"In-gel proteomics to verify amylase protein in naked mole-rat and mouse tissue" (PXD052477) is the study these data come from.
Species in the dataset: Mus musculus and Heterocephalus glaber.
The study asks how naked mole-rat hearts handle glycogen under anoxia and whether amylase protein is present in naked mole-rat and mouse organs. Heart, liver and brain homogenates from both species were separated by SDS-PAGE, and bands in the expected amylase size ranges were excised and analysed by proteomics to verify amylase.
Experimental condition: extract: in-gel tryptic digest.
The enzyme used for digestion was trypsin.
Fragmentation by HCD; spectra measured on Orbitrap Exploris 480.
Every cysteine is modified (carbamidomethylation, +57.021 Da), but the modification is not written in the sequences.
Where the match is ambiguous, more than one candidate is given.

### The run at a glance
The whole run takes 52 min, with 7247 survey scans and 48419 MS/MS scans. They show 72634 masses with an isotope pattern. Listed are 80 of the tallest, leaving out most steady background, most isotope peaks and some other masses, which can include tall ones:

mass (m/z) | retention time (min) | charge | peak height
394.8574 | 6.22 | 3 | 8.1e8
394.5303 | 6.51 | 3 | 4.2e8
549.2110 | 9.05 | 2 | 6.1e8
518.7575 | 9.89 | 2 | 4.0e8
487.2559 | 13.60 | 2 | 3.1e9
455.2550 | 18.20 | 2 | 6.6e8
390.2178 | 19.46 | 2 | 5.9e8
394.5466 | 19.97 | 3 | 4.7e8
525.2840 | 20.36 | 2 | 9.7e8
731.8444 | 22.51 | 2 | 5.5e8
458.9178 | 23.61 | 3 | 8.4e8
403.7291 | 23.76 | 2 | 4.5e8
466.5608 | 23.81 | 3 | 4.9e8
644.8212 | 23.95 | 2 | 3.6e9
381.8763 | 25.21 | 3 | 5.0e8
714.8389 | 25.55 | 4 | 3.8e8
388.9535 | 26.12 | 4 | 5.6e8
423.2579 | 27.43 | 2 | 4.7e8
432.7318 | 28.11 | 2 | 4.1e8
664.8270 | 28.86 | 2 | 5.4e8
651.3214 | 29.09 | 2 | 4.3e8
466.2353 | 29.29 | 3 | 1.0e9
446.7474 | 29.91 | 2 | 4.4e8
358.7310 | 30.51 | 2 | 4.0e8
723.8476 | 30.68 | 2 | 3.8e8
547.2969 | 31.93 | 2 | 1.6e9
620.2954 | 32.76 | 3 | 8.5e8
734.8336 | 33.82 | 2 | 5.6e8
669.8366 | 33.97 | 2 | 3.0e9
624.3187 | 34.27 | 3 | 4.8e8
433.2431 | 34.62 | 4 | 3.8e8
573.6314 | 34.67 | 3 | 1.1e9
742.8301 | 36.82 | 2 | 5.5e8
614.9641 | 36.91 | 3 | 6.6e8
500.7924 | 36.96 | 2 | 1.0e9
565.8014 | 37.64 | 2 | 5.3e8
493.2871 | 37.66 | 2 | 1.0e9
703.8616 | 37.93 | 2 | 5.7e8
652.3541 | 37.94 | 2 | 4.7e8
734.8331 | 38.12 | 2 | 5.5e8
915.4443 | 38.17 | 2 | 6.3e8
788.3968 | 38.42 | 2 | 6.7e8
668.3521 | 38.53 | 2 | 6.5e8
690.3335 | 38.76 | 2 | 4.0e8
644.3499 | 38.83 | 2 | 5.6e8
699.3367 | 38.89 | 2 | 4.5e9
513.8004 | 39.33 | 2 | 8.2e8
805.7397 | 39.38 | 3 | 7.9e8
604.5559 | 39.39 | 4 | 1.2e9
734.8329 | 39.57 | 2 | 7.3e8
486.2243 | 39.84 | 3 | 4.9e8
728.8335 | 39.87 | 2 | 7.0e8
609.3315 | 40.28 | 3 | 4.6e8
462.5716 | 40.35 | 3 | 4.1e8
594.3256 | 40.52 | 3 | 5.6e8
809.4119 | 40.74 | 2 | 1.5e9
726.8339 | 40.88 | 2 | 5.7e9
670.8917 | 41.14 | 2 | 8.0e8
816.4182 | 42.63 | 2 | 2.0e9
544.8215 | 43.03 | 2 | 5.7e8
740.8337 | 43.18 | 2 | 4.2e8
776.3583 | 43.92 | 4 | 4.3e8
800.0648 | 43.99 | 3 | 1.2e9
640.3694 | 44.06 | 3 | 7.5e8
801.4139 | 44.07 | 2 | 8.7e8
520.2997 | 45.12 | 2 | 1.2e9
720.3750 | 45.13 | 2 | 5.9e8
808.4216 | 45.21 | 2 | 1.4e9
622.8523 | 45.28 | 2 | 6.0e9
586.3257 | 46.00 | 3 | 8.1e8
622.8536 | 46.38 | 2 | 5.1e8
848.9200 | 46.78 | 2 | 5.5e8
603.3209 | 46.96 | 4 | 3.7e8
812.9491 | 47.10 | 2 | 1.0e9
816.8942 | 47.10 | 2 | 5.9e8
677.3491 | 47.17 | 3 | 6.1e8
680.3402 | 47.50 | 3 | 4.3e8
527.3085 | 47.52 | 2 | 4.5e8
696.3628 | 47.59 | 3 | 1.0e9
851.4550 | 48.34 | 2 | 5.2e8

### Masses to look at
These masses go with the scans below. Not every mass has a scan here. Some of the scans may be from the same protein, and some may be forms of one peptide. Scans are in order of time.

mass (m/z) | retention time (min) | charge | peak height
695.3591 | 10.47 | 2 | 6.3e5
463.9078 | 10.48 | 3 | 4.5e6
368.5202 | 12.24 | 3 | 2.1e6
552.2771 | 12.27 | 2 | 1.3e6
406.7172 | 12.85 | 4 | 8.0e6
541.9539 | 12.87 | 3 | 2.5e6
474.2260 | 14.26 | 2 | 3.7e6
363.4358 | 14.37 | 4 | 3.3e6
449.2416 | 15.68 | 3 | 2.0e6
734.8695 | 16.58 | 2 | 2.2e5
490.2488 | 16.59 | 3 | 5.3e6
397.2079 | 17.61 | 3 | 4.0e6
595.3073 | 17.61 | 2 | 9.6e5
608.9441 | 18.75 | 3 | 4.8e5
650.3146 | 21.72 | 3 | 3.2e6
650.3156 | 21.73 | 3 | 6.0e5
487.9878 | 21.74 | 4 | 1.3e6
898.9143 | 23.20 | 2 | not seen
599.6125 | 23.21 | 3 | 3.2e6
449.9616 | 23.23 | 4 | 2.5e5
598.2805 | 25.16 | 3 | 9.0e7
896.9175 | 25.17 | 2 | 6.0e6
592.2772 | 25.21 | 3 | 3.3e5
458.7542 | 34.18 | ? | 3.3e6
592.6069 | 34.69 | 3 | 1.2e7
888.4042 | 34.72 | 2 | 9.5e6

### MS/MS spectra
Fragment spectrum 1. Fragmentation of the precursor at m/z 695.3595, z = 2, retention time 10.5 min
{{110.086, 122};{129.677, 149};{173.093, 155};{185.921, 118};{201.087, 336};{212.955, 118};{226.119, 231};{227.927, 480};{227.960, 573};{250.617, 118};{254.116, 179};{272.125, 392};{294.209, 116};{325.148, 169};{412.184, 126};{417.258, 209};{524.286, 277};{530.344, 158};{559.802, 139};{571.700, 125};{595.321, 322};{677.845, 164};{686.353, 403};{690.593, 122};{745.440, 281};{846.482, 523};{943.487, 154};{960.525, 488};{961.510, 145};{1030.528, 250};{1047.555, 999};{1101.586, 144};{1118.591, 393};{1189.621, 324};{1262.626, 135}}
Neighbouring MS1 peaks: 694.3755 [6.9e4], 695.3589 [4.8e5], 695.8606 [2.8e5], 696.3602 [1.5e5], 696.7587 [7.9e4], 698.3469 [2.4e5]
Fragment annotation: {"417.258": "y3 +NRK", "530.344": "y4 +L", "745.440": "y6 +NT", "846.482": "y7 +T", "960.525": "y8 +N", "1047.555": "y9 +S", "524.286": "y9 2+", "1118.591": "y10 +A", "559.802": "y10 2+", "1189.621": "y11 +A", "595.321": "y11 2+", "201.087": "b2 +EA", "272.125": "b3 +A", "943.487": "y8-NH3", "1030.528": "y9-NH3", "254.116": "b3-H2O", "325.148": "b4-H2O", "412.184": "b5-H2O", "173.093": "a2", "686.353": "p-H2O 2+"}
Top candidate: EAAASNTNTLNRK [99%]
Source protein: Voltage-dependent calcium channel gamma-8 subunit (Cacng8, Q8VHW2, Mus musculus)

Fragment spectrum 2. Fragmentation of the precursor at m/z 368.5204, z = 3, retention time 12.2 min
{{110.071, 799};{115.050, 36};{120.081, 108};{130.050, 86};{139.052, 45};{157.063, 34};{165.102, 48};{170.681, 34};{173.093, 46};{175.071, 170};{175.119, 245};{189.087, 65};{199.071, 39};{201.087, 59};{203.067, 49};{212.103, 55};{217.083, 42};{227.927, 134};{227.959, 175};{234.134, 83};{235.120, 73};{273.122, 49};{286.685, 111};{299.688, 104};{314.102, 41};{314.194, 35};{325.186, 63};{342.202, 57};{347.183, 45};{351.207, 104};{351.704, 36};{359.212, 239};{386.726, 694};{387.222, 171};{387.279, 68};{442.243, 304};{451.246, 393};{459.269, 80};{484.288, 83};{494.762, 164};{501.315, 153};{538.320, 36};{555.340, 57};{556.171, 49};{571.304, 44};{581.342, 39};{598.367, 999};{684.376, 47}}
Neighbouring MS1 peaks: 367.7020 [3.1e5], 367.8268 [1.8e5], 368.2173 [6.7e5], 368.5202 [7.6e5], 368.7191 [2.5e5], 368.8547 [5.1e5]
Fragment annotation: {"175.119": "y1 +R", "286.685": "y4 2+ +LQR", "351.207": "y5 2+ +E", "386.726": "y6 2+ +A", "451.246": "y7 2+ +E", "494.762": "y8 2+ +S", "203.067": "b2 +DS", "314.194": "y2-NH3", "555.340": "y4-NH3", "684.376": "y5-NH3", "342.202": "y5-H2O 2+", "442.243": "y7-H2O 2+", "314.102": "b3-H2O", "175.071": "a2"}
Top candidate: DSEAELQRR [99%]
Source protein: Septin-7 (Septin7, O55131, Mus musculus)

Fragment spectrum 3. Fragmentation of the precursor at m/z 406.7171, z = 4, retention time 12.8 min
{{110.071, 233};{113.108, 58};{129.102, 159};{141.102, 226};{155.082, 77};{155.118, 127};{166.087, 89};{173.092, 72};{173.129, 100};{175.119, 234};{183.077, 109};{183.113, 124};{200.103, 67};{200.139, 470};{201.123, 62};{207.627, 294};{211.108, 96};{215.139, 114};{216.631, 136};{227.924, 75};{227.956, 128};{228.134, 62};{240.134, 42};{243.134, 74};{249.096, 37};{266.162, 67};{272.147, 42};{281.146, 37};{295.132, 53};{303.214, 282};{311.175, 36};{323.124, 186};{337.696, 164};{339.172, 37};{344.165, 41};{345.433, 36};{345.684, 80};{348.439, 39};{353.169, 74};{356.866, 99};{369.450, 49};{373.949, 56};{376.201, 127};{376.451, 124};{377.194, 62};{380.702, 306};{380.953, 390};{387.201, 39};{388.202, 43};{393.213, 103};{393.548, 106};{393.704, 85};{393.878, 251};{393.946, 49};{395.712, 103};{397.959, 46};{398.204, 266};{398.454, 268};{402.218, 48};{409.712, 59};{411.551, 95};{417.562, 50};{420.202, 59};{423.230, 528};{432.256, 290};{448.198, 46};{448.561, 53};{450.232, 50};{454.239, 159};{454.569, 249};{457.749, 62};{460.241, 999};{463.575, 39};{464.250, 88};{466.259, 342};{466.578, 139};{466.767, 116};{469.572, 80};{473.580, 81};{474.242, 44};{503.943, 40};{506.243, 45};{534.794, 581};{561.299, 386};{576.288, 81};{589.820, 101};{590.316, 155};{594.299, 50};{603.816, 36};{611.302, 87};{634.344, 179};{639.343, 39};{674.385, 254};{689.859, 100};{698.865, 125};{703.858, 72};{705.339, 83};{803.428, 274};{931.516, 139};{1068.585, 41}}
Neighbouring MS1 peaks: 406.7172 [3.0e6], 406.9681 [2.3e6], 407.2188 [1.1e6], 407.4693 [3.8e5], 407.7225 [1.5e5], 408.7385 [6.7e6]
Fragment annotation: {"175.119": "y1 +R", "303.214": "y2 +K", "432.256": "y3 +E", "216.631": "y3 2+", "561.299": "y4 +E", "674.385": "y5 +L", "337.696": "y5 2+", "803.428": "y6 +E", "402.218": "y6 2+", "931.516": "y7 +K", "466.259": "y7 2+", "311.175": "y7 3+", "1068.585": "y8 +H", "534.794": "y8 2+", "356.866": "y8 3+", "634.344": "y10 2+ +AQ", "423.230": "y10 3+", "698.865": "y11 2+ +E", "503.943": "y12 3+ +L", "228.134": "b2 +NL", "398.204": "b10 3+", "207.627": "y3-H2O 2+", "272.147": "y4-H2O 2+", "393.213": "y6-H2O 2+", "393.704": "y6-NH3 2+", "457.749": "y7-NH3 2+", "589.820": "y9-H2O 2+", "590.316": "y9-NH3 2+", "689.859": "y11-H2O 2+", "211.108": "b2-NH3", "339.172": "b3-H2O", "200.139": "a2", "200.103": "internal-AQ", "215.139": "internal-LE-CO", "243.134": "internal-LE", "266.162": "internal-HK", "110.071": "Imm-H"}
Top candidate: NLEAQHKELEEKR [99%]
Source protein: Septin-7 (Septin7, O55131, Mus musculus)

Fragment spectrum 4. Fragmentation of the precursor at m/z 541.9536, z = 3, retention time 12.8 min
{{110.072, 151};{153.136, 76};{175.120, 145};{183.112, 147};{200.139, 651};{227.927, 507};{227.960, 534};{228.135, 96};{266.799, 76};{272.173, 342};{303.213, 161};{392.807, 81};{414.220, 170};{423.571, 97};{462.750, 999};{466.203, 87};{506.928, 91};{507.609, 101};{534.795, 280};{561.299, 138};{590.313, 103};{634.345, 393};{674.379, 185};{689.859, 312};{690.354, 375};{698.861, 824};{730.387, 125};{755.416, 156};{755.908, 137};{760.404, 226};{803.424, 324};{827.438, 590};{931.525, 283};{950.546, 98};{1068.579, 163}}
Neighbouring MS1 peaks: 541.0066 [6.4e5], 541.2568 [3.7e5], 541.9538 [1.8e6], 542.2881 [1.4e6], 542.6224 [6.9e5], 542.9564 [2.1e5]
The same neutral mass as scan 3, at another charge and at about the same time. Recurring here: scan 3's y4, y5, y6, y7, y8, y8 2+, y10 2+ and y11 2+.
Fragment annotation: {"175.120": "y1 +R", "303.213": "y2 +K", "561.299": "y4 +EE", "674.379": "y5 +L", "803.424": "y6 +E", "931.525": "y7 +K", "1068.579": "y8 +H", "534.795": "y8 2+", "634.345": "y10 2+ +AQ", "698.861": "y11 2+ +E", "755.416": "y12 2+ +L", "228.135": "b2 +NL", "590.313": "y9-NH3 2+", "689.859": "y11-H2O 2+", "690.354": "y11-NH3 2+", "200.139": "a2", "466.203": "internal-EAQH", "110.072": "Imm-H"}
Top candidate: NLEAQHKELEEKR [99%]
Source protein: Septin-7 (Septin7, O55131, Mus musculus)

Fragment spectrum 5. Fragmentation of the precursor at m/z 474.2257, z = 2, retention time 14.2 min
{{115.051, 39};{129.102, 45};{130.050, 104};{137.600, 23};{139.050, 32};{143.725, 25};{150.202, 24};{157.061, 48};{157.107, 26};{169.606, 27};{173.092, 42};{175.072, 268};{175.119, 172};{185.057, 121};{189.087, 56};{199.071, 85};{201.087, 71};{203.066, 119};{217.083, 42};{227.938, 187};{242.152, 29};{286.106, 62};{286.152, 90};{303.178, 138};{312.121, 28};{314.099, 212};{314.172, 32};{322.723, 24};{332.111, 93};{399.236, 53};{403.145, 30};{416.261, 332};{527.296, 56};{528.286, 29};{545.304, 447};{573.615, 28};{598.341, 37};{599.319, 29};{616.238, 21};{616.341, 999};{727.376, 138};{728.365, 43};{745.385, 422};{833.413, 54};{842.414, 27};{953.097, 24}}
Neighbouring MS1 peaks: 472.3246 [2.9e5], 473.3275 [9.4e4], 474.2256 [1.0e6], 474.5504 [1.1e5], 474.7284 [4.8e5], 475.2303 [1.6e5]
Fragment annotation: {"175.119": "y1 +R", "303.178": "y2 +Q", "416.261": "y3 +L", "545.304": "y4 +E", "616.341": "y5 +A", "745.385": "y6 +E", "203.066": "b2 +DS", "332.111": "b3 +E", "403.145": "b4 +A", "157.107": "y1-H2O", "286.152": "y2-NH3", "399.236": "y3-NH3", "527.296": "y4-H2O", "599.319": "y5-NH3", "727.376": "y6-H2O", "728.365": "y6-NH3", "185.057": "b2-H2O", "314.099": "b3-H2O", "175.072": "a2", "173.092": "internal-EA-CO", "189.087": "internal-SE-CO", "199.071": "internal-SE-H2O", "201.087": "internal-EA", "217.083": "internal-SE", "242.152": "internal-LQ", "314.172": "internal-AEL"}
Top candidate: DSEAELQR [99%]
Source protein: Septin-7 (Septin7, O55131, Mus musculus)

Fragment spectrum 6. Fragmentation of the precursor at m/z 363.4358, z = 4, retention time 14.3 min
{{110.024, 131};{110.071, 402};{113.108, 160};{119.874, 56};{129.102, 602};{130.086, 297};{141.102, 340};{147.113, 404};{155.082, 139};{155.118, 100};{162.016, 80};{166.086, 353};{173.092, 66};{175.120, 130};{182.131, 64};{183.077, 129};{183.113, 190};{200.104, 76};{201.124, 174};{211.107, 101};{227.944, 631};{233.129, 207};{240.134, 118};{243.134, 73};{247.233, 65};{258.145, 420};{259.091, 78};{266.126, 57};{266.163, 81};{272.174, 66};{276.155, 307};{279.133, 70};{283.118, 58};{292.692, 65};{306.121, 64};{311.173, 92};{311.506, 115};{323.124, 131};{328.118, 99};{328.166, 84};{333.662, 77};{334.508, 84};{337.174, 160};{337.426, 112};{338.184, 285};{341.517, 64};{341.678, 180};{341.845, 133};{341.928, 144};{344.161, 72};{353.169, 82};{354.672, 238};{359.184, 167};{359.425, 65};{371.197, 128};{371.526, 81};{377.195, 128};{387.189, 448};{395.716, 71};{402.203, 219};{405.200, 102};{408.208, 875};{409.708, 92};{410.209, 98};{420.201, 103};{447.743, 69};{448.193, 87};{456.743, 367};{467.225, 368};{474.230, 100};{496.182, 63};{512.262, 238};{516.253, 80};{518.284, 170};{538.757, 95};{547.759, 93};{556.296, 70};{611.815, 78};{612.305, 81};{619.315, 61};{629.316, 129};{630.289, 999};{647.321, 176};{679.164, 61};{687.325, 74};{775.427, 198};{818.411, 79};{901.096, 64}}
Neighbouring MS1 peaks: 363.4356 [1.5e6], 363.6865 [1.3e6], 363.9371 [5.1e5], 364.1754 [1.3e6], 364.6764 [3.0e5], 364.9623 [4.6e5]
Fragment annotation: {"147.113": "y1 +K", "276.155": "y2 +E", "405.200": "y3 +E", "518.284": "y4 +L", "647.321": "y5 +E", "775.427": "y6 +K", "456.743": "y7 2+ +H", "556.296": "y9 2+ +AQ", "371.197": "y9 3+", "211.107": "b2 +N[Ammonia-loss]L", "467.225": "b8 2+", "129.102": "y1-H2O", "130.086": "y1-NH3", "258.145": "y2-H2O", "387.189": "y3-H2O", "629.316": "y5-H2O", "630.289": "y5-NH3", "447.743": "y7-H2O 2+", "512.262": "y8-NH3 2+", "611.815": "y10-H2O 2+", "612.305": "y10-NH3 2+", "323.124": "b3-NH3", "183.113": "a2", "359.184": "p-NH3 4+", "200.104": "internal-AQ", "243.134": "internal-LE", "259.091": "internal-EE", "266.126": "internal-QH", "266.163": "internal-HK", "110.071": "Imm-H"}
Top candidate: N[Ammonia-loss]LEAQHKELEEK [55%]; alternatively NLEAQ[Ammonia-loss]HKELEEK [20%]
Positional isomers that this scan does not fully resolve.
Source protein: Septin-7 (Septin7, O55131, Mus musculus), if the peptide is right

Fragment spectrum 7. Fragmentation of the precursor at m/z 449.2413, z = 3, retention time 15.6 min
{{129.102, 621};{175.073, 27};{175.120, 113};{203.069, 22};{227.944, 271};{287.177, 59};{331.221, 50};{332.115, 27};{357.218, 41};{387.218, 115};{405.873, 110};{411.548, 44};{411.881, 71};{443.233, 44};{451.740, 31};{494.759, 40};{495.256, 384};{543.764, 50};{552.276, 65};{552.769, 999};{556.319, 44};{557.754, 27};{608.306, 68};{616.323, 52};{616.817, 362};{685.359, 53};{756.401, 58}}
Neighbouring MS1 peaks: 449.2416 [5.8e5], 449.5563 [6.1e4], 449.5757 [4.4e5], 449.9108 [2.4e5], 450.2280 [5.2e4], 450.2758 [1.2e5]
Fragment annotation: {"175.120": "y1 +R", "331.221": "y2 +R", "287.177": "y4 2+ +LQ[Deamidated]", "387.218": "y6 2+ +AE", "451.740": "y7 2+ +E", "495.256": "y8 2+ +S", "552.769": "y9 2+ +D", "616.817": "y10 2+ +K", "411.548": "y10 3+", "357.218": "b3 +LKD", "556.319": "y4-NH3", "685.359": "y5-NH3", "756.401": "y6-NH3", "543.764": "y9-H2O 2+", "608.306": "y10-NH3 2+", "443.233": "p-H2O 3+"}
Top candidate: LKDSEAELQ[Deamidated]RR [98%]
Source protein: Septin-7 (Septin7, O55131, Mus musculus)

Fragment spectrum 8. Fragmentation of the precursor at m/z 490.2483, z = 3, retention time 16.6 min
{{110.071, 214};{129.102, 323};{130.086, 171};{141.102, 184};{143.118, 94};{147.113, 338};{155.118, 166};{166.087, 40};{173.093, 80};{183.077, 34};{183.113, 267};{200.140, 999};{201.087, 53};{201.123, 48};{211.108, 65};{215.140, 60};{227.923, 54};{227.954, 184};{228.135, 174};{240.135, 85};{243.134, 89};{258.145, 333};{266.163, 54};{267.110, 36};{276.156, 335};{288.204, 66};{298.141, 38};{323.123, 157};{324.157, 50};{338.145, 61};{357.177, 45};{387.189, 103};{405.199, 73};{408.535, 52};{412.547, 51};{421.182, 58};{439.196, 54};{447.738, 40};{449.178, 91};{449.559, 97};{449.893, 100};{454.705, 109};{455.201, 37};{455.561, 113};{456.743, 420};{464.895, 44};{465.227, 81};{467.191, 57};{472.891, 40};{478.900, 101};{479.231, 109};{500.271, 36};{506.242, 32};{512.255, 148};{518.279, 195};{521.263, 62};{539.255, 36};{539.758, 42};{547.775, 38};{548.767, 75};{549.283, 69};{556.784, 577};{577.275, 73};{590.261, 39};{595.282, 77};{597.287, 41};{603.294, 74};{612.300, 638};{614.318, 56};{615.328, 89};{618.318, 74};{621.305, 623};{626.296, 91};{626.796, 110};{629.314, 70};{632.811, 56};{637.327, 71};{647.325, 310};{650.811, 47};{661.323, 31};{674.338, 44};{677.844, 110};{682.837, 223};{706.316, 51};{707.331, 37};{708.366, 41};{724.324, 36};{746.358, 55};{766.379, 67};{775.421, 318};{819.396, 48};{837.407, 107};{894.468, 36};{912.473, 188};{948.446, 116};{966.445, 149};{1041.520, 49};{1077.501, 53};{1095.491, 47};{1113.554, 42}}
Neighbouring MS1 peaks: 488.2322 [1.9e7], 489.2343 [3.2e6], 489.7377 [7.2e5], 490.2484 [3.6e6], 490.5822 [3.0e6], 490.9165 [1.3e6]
Relative to scan 4, this peptide measures about 155.12 Da lighter. The peaks in common include scan 4's b2. Shifted by that mass, divided by the ion's charge: that scan's y10 2+ to 556.784 (y9 2+ here), y11 2+ to 621.305 (y10 2+ here), y12 2+ to 677.844 (y11 2+ here).
Fragment annotation: {"147.113": "y1 +K", "276.156": "y2 +E", "405.199": "y3 +E", "518.279": "y4 +L", "647.325": "y5 +E", "775.421": "y6 +K", "912.473": "y7 +H", "456.743": "y7 2+", "1041.520": "y8 +Q[Deamidated]", "521.263": "y8 2+", "556.784": "y9 2+ +A", "621.305": "y10 2+ +E", "677.844": "y11 2+ +L", "228.135": "b2 +NL", "357.177": "b3 +E", "597.287": "b10 2+", "129.102": "y1-H2O", "130.086": "y1-NH3", "258.145": "y2-H2O", "387.189": "y3-H2O", "500.271": "y4-H2O", "629.314": "y5-H2O", "894.468": "y7-H2O", "447.738": "y7-H2O 2+", "512.255": "y8-H2O 2+", "547.775": "y9-H2O 2+", "612.300": "y10-H2O 2+", "211.108": "b2-NH3", "200.140": "a2", "173.093": "internal-EA-CO", "183.077": "internal-EA-H2O", "201.087": "internal-EA", "215.140": "internal-LE-CO", "243.134": "internal-LE", "266.163": "internal-HK", "267.110": "internal-Q[Deamidated]H", "338.145": "internal-AQ[Deamidated]H", "467.191": "internal-EAQ[Deamidated]H", "110.071": "Imm-H"}
Top candidate: NLEAQ[Deamidated]HKELEEK [99%]
Source protein: Septin-7 (Septin7, O55131, Mus musculus)

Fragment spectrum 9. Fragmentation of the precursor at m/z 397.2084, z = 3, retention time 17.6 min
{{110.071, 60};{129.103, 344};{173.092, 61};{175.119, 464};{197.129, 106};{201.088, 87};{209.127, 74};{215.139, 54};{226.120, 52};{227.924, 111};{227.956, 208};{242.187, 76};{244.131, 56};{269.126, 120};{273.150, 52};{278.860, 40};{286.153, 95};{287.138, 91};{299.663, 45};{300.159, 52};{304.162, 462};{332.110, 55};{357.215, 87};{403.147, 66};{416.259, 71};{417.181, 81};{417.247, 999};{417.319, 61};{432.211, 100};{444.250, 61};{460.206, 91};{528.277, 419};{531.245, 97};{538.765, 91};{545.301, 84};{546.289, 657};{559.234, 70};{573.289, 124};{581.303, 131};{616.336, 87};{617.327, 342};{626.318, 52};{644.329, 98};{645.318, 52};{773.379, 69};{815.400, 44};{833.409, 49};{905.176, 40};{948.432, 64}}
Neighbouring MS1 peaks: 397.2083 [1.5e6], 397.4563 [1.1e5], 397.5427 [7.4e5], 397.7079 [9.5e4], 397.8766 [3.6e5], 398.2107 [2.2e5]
Compared with scan 7, this peptide measures about 156.10 Da lighter. The peaks in common include that scan's b3 and y1. Shifted by that mass, divided by the ion's charge: that scan's y4 2+ to 209.127 (y3 2+ here), y10 2+ to 538.765 (y9 2+ here).
Fragment annotation: {"175.119": "y1 +R", "304.162": "y2 +Q[Deamidated]", "417.247": "y3 +L", "209.127": "y3 2+", "546.289": "y4 +E", "617.327": "y5 +A", "833.409": "y7 +SE", "948.432": "y8 +D", "538.765": "y9 2+ +K", "242.187": "b2 +LK", "357.215": "b3 +D", "444.250": "b4 +S", "573.289": "b5 +E", "644.329": "b6 +A", "773.379": "b7 +E", "286.153": "y2-H2O", "287.138": "y2-NH3", "528.277": "y4-H2O", "300.159": "y5-H2O 2+", "815.400": "y7-H2O", "626.318": "b6-H2O", "616.336": "a6", "173.092": "internal-EA-CO", "201.088": "internal-EA", "244.131": "internal-KD", "332.110": "internal-DSE", "403.147": "internal-DSEA", "460.206": "internal-KDSE"}
Top candidate: LKDSEAELQ[Deamidated]R [99%]
Source protein: Septin-7 (Septin7, O55131, Mus musculus)

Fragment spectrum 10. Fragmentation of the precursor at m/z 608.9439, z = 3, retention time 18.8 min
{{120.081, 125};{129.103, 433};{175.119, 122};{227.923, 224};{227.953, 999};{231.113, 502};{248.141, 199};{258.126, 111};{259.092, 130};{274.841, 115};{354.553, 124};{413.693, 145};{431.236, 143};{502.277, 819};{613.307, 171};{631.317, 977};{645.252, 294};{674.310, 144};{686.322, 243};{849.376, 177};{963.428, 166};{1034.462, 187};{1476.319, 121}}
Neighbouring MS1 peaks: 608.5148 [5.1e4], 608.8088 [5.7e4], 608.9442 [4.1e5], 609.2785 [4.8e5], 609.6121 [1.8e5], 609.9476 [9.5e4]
Fragment annotation: {"175.119": "y1 +R", "431.236": "y3 +QQ", "502.277": "y4 +A", "631.317": "y5 +E", "849.376": "y6 +W[Dioxidation]", "963.428": "y7 +N", "1034.462": "y8 +A", "613.307": "y5-H2O", "258.126": "b2-H2O", "645.252": "b5-H2O", "248.141": "a2", "259.092": "internal-EE", "120.081": "Imm-F"}
Top candidate: QFEEEKANW[Dioxidation]EAQQR [90%]
Source protein: Septin-7 (Septin7, O55131, Mus musculus)

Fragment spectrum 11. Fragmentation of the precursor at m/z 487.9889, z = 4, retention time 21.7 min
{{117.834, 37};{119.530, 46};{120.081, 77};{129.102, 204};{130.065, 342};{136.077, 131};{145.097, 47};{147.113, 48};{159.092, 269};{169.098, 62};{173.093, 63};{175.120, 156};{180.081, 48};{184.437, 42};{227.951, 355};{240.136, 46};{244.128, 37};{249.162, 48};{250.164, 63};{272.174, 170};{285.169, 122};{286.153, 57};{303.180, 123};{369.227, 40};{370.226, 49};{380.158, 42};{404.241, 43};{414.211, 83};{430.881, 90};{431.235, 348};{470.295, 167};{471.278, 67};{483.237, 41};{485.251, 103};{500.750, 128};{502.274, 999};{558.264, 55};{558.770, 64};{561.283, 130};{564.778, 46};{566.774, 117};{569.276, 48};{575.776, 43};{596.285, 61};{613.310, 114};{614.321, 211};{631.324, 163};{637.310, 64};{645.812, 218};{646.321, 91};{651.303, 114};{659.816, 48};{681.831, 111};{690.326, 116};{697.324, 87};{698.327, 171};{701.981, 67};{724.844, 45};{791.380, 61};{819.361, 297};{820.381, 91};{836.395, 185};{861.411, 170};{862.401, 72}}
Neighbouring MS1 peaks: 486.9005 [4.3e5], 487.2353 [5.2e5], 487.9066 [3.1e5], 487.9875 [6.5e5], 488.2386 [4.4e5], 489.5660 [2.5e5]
Relative to scan 10, the neutral mass is about 124.12 Da heavier. Shared peaks include that scan's y1, y3, y4 and y5.
Fragment annotation: {"175.120": "y1 +R", "303.180": "y2 +Q", "431.235": "y3 +Q", "502.274": "y4 +A", "631.324": "y5 +E", "285.169": "b2 +RQ", "561.283": "b4 +FE", "690.326": "b5 +E", "819.361": "b6 +E", "566.774": "b9 2+ +KAN", "659.816": "b10 2+ +W", "483.237": "b11 3+ +E", "286.153": "y2-NH3", "414.211": "y3-NH3", "485.251": "y4-NH3", "613.310": "y5-H2O", "500.750": "b8-H2O 2+", "558.264": "b9-NH3 2+", "651.303": "b10-NH3 2+", "404.241": "a3", "120.081": "Imm-F", "159.092": "Imm-W", "558.770": "b9-NH3 2+ M+1"}
Top candidate: RQFEEEKANWEAQQR [99%]
Source protein: Septin-7 (Septin7, O55131, Mus musculus)

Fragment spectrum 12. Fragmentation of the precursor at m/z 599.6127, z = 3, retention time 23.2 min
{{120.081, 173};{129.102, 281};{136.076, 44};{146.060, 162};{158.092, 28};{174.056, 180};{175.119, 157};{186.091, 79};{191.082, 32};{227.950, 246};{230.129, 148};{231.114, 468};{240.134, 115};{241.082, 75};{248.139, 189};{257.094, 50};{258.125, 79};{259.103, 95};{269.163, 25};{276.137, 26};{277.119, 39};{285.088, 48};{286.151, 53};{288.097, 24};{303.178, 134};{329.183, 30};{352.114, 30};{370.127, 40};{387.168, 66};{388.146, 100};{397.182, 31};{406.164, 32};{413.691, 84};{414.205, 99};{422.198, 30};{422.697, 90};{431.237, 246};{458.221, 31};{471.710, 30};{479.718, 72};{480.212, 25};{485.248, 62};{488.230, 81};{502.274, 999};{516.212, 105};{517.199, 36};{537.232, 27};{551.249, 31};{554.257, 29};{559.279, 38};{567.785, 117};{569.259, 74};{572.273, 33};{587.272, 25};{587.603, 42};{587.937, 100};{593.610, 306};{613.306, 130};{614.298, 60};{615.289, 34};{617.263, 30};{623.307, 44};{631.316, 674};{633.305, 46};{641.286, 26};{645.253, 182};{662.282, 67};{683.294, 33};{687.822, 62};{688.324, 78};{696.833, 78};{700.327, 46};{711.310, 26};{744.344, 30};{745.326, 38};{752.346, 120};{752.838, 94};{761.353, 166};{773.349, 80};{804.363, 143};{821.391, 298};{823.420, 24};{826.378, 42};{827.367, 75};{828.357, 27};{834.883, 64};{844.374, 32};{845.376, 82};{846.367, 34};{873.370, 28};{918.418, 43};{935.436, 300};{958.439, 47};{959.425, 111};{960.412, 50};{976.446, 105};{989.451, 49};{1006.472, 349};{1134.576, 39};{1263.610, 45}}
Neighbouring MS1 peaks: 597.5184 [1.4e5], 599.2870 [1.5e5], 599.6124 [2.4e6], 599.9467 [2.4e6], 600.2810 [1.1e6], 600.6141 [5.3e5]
Against scan 10, the neutral mass is about 27.99 Da lighter. Shared peaks include scan 10's y1, y3, y4 and y5. Shifted by that mass: that scan's y6 to 821.391, y7 to 935.436, y8 to 1006.472.
Fragment annotation: {"175.119": "y1 +R", "303.178": "y2 +Q", "431.237": "y3 +Q", "502.274": "y4 +A", "631.316": "y5 +E", "821.391": "y6 +W[Trp->Kynurenin]", "935.436": "y7 +N", "1006.472": "y8 +A", "1134.576": "y9 +K", "567.785": "y9 2+", "1263.610": "y10 +E", "696.833": "y11 2+ +E", "761.353": "y12 2+ +E", "834.883": "y13 2+ +F", "276.137": "b2 +QF", "976.446": "b8", "158.092": "y1-NH3", "286.151": "y2-NH3", "485.248": "y4-NH3", "613.306": "y5-H2O", "804.363": "y6-NH3", "989.451": "y8-NH3", "559.279": "y9-NH3 2+", "623.307": "y10-H2O 2+", "687.822": "y11-H2O 2+", "752.346": "y12-H2O 2+", "752.838": "y12-NH3 2+", "826.378": "y13-NH3 2+", "258.125": "b2-H2O", "387.168": "b3-H2O", "516.212": "b4-H2O", "517.199": "b4-NH3", "645.253": "b5-H2O", "773.349": "b6-H2O", "845.376": "b7-NH3", "422.697": "b7-H2O 2+", "479.718": "b8-H2O 2+", "480.212": "b8-NH3 2+", "248.139": "a2", "593.610": "p-H2O 3+", "277.119": "internal-FE", "329.183": "internal-EKA", "406.164": "internal-FEE", "120.081": "Imm-F", "688.324": "y11-H2O 2+ M+1"}
Top candidate: QFEEEKANW[Trp->Kynurenin]EAQQR [90%]
Source protein: Septin-7 (Septin7, O55131, Mus musculus)

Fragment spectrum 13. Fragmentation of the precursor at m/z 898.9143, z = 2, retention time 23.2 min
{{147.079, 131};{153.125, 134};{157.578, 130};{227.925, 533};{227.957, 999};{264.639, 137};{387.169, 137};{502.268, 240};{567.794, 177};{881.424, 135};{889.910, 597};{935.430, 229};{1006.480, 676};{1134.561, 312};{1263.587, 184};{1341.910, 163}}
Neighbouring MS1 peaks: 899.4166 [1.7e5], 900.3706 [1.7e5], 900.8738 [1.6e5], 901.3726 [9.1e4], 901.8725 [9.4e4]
Fragment annotation: {"502.268": "y4", "935.430": "y7 +NW[Trp->Kynurenin]E", "1006.480": "y8 +A", "1134.561": "y9 +K", "567.794": "y9 2+", "1263.587": "y10 +E", "387.169": "b3-H2O", "889.910": "p-H2O 2+"}
Top candidate: QFEEEKANW[Trp->Kynurenin]EAQQR [40%]
Source protein: Septin-7 (Septin7, O55131, Mus musculus), if the peptide is right

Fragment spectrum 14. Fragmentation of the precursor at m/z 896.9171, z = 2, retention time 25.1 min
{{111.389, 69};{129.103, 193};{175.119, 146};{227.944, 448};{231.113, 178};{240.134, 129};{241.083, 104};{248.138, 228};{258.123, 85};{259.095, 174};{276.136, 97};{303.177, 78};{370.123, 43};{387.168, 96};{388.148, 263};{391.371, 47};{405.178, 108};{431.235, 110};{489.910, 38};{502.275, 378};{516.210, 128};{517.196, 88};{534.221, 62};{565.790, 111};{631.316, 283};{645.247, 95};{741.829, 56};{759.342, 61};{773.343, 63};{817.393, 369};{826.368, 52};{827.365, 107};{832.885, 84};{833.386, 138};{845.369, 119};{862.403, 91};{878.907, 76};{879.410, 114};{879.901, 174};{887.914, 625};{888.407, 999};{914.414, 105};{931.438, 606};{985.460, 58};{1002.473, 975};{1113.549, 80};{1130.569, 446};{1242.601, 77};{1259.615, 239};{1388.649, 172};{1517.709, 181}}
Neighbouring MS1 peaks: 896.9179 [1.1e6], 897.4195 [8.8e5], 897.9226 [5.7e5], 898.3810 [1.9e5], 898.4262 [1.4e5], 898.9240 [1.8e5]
Against scan 12, this peptide measures about 4.00 Da lighter. Recurring here: that scan's b2, y1, y2, y3, y4 and y5. Moved by the same mass, divided by the ion's charge: that scan's y6 to 817.393, y7 to 931.438, y8 to 1002.473, y9 to 1130.569, y9 2+ to 565.790.
Fragment annotation: {"175.119": "y1 +R", "303.177": "y2 +Q", "431.235": "y3 +Q", "502.275": "y4 +A", "631.316": "y5 +E", "817.393": "y6 +W", "931.438": "y7 +N", "1002.473": "y8 +A", "1130.569": "y9 +K", "565.790": "y9 2+", "1259.615": "y10 +E", "1388.649": "y11 +E", "1517.709": "y12 +E", "759.342": "y12 2+", "832.885": "y13 2+ +F", "276.136": "b2 +QF", "405.178": "b3 +E", "534.221": "b4 +E", "862.403": "b7 +EKA", "914.414": "y7-NH3", "985.460": "y8-NH3", "1113.549": "y9-NH3", "1242.601": "y10-NH3", "258.123": "b2-H2O", "387.168": "b3-H2O", "388.148": "b3-NH3", "516.210": "b4-H2O", "517.196": "b4-NH3", "645.247": "b5-H2O", "773.343": "b6-H2O", "845.369": "b7-NH3", "248.138": "a2", "887.914": "p-H2O 2+", "888.407": "p-NH3 2+", "241.083": "internal-EE-H2O", "259.095": "internal-EE", "833.386": "y13 2+ M+1"}
Top candidate: QFEEEKANWEAQQR [99%]
Source protein: Septin-7 (Septin7, O55131, Mus musculus)

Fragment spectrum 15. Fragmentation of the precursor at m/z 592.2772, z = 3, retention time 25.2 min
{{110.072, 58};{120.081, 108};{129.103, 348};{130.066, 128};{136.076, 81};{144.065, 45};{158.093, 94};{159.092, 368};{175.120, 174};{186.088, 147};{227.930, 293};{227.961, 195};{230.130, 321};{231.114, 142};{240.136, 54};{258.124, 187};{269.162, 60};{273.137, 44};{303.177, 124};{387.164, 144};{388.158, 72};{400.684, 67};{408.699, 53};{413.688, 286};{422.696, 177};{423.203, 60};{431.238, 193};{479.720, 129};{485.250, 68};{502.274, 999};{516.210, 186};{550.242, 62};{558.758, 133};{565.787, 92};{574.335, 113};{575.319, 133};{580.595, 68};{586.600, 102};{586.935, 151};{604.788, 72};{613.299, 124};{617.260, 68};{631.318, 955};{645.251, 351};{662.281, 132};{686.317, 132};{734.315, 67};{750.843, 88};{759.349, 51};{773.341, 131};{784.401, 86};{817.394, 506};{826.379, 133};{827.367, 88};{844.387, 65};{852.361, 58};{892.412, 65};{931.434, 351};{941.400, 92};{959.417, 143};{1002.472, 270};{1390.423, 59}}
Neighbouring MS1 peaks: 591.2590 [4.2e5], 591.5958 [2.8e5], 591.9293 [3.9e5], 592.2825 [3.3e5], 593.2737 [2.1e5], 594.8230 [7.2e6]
Fragment annotation: {"175.120": "y1 +R", "303.177": "y2 +Q", "431.238": "y3 +Q", "502.274": "y4 +A", "631.318": "y5 +E", "817.394": "y6 +W", "931.434": "y7 +N", "1002.472": "y8 +A", "565.787": "y9 2+ +K", "645.251": "b5", "773.341": "b6 +K", "844.387": "b7 +A", "422.696": "b7 2+", "479.720": "b8 2+ +N", "158.093": "y1-NH3", "485.250": "y4-NH3", "613.299": "y5-H2O", "400.684": "y6-NH3 2+", "258.124": "b2-H2O", "387.164": "b3-H2O", "516.210": "b4-H2O", "826.379": "b7-H2O", "827.367": "b7-NH3", "413.688": "b7-H2O 2+", "941.400": "b8-NH3", "617.260": "a5", "586.600": "p-NH3 3+", "186.088": "internal-AN", "240.136": "internal-E[Dehydrated]K", "120.081": "Imm-F", "159.092": "Imm-W", "586.935": "p-NH3 3+ M+1"}
Top candidate: QFEEE[Dehydrated]KANWEAQQR [35%]; alternatively QFEE[Dehydrated]EKANWEAQQR [30%]; alternatively QFE[Dehydrated]EEKANWEAQQR [20%]
Positional isomers that this scan does not fully resolve.
Source protein: Septin-7 (Septin7, O55131, Mus musculus)

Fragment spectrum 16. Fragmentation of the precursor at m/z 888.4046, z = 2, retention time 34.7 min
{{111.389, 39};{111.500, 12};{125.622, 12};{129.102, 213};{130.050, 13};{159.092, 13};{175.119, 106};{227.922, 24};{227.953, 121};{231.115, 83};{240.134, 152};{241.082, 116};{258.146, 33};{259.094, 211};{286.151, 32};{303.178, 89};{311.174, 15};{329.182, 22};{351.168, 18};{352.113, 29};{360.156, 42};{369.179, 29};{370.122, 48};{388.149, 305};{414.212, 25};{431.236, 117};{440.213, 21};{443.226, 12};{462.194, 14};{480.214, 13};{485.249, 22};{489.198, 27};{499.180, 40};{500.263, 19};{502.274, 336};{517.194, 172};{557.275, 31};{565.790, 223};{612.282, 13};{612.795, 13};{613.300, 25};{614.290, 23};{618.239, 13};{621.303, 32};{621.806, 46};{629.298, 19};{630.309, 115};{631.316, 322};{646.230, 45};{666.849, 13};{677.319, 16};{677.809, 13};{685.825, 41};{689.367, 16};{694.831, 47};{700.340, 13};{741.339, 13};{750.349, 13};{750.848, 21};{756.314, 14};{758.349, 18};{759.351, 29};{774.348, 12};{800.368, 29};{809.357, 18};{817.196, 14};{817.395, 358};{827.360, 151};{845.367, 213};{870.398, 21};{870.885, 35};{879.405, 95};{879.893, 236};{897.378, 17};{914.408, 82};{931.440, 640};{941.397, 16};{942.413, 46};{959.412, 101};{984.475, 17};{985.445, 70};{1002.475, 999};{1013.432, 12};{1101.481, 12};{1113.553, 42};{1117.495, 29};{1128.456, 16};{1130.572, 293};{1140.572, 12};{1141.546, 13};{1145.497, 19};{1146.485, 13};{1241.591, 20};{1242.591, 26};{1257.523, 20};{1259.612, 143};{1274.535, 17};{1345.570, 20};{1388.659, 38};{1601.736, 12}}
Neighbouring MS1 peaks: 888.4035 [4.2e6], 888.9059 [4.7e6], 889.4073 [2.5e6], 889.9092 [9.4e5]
Compared with scan 14, this peptide measures about 17.03 Da lighter. Recurring here: scan 14's y6, y7, y8, y9, y9 2+, y10, y11 and y12 2+. Moved by the same mass: that scan's b3 to 388.149, b4 to 517.194, b7 to 845.367.
Fragment annotation: {"175.119": "y1 +R", "303.178": "y2 +Q", "431.236": "y3 +Q", "502.274": "y4 +A", "631.316": "y5 +E", "817.395": "y6 +W", "931.440": "y7 +N", "1002.475": "y8 +A", "1130.572": "y9 +K", "565.790": "y9 2+", "1259.612": "y10 +E", "630.309": "y10 2+", "1388.659": "y11 +E", "694.831": "y11 2+", "759.351": "y12 2+ +E", "388.149": "b3 +[Gln->pyro-Glu]-QFE", "517.194": "b4 +E", "646.230": "b5 +E", "845.367": "b7 +KA", "959.412": "b8 +N", "480.214": "b8 2+", "1145.497": "b9 +W", "1274.535": "b10 +E", "1345.570": "b11 +A", "286.151": "y2-NH3", "414.212": "y3-NH3", "485.249": "y4-NH3", "613.300": "y5-H2O", "614.290": "y5-NH3", "800.368": "y6-NH3", "914.408": "y7-NH3", "984.475": "y8-H2O", "985.445": "y8-NH3", "1113.553": "y9-NH3", "557.275": "y9-NH3 2+", "1241.591": "y10-H2O", "1242.591": "y10-NH3", "621.303": "y10-H2O 2+", "685.825": "y11-H2O 2+", "750.349": "y12-H2O 2+", "499.180": "b4-H2O", "756.314": "b6-H2O", "827.360": "b7-H2O", "941.397": "b8-H2O", "1128.456": "b9-NH3", "231.115": "a2", "360.156": "a3", "489.198": "a4", "618.239": "a5", "1117.495": "a9", "879.405": "p-H2O 2+", "879.893": "p-NH3 2+", "240.134": "internal-EK-H2O", "241.082": "internal-EE-H2O", "258.146": "internal-EK", "259.094": "internal-EE", "311.174": "internal-EKA-H2O", "329.182": "internal-EKA", "443.226": "internal-EKAN", "500.263": "internal-KANW", "159.092": "Imm-W", "621.806": "y10-H2O 2+ M+1", "750.848": "y12-H2O 2+ M+1"}
Top candidate: [Gln->pyro-Glu]-QFEEEKANWEAQQR [99%]
Source protein: Septin-7 (Septin7, O55131, Mus musculus)

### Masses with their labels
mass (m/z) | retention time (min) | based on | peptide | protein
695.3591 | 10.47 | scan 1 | EAAASNTNTLNRK | Cacng8
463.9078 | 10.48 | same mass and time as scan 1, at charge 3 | EAAASNTNTLNRK | Cacng8
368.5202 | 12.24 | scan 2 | DSEAELQRR | Septin7
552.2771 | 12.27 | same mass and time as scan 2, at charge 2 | DSEAELQRR | Septin7
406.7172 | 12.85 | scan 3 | NLEAQHKELEEKR | Septin7
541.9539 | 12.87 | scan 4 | NLEAQHKELEEKR | Septin7
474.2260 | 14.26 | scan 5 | DSEAELQR | Septin7
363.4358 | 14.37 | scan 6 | N[Ammonia-loss]LEAQHKELEEK (uncertain) | Septin7, if the peptide is right
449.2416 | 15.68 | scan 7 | LKDSEAELQ[Deamidated]RR | Septin7
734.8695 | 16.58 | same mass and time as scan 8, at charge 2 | NLEAQ[Deamidated]HKELEEK | Septin7
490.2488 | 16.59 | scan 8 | NLEAQ[Deamidated]HKELEEK | Septin7
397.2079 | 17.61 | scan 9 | LKDSEAELQ[Deamidated]R | Septin7
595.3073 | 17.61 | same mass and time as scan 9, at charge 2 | LKDSEAELQ[Deamidated]R | Septin7
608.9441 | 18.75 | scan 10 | QFEEEKANW[Dioxidation]EAQQR | Septin7
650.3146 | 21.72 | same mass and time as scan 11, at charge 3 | RQFEEEKANWEAQQR | Septin7
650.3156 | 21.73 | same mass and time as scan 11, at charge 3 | RQFEEEKANWEAQQR | Septin7
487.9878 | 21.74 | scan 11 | RQFEEEKANWEAQQR | Septin7
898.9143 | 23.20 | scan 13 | QFEEEKANW[Trp->Kynurenin]EAQQR (only a guess) | Septin7, if the peptide is right
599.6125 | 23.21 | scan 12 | QFEEEKANW[Trp->Kynurenin]EAQQR | Septin7
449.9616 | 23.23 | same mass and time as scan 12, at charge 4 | QFEEEKANW[Trp->Kynurenin]EAQQR | Septin7
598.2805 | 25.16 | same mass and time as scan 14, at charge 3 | QFEEEKANWEAQQR | Septin7
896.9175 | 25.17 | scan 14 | QFEEEKANWEAQQR | Septin7
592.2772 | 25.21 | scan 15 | QFEEE[Dehydrated]KANWEAQQR (site uncertain) | Septin7
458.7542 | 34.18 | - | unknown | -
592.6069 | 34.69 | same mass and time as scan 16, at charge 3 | [Gln->pyro-Glu]-QFEEEKANWEAQQR | Septin7
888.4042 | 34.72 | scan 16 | [Gln->pyro-Glu]-QFEEEKANWEAQQR | Septin7

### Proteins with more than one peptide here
- Scans 2, 3, 4, 5, 7, 8, 9, 10, 11, 12, 14, 15 and 16: 8 peptides of Septin-7 (Septin7, O55131, Mus musculus). These scans cover residues 371-381 and 388-415 of its 436 residues. Scans 6 and 13 may belong here too.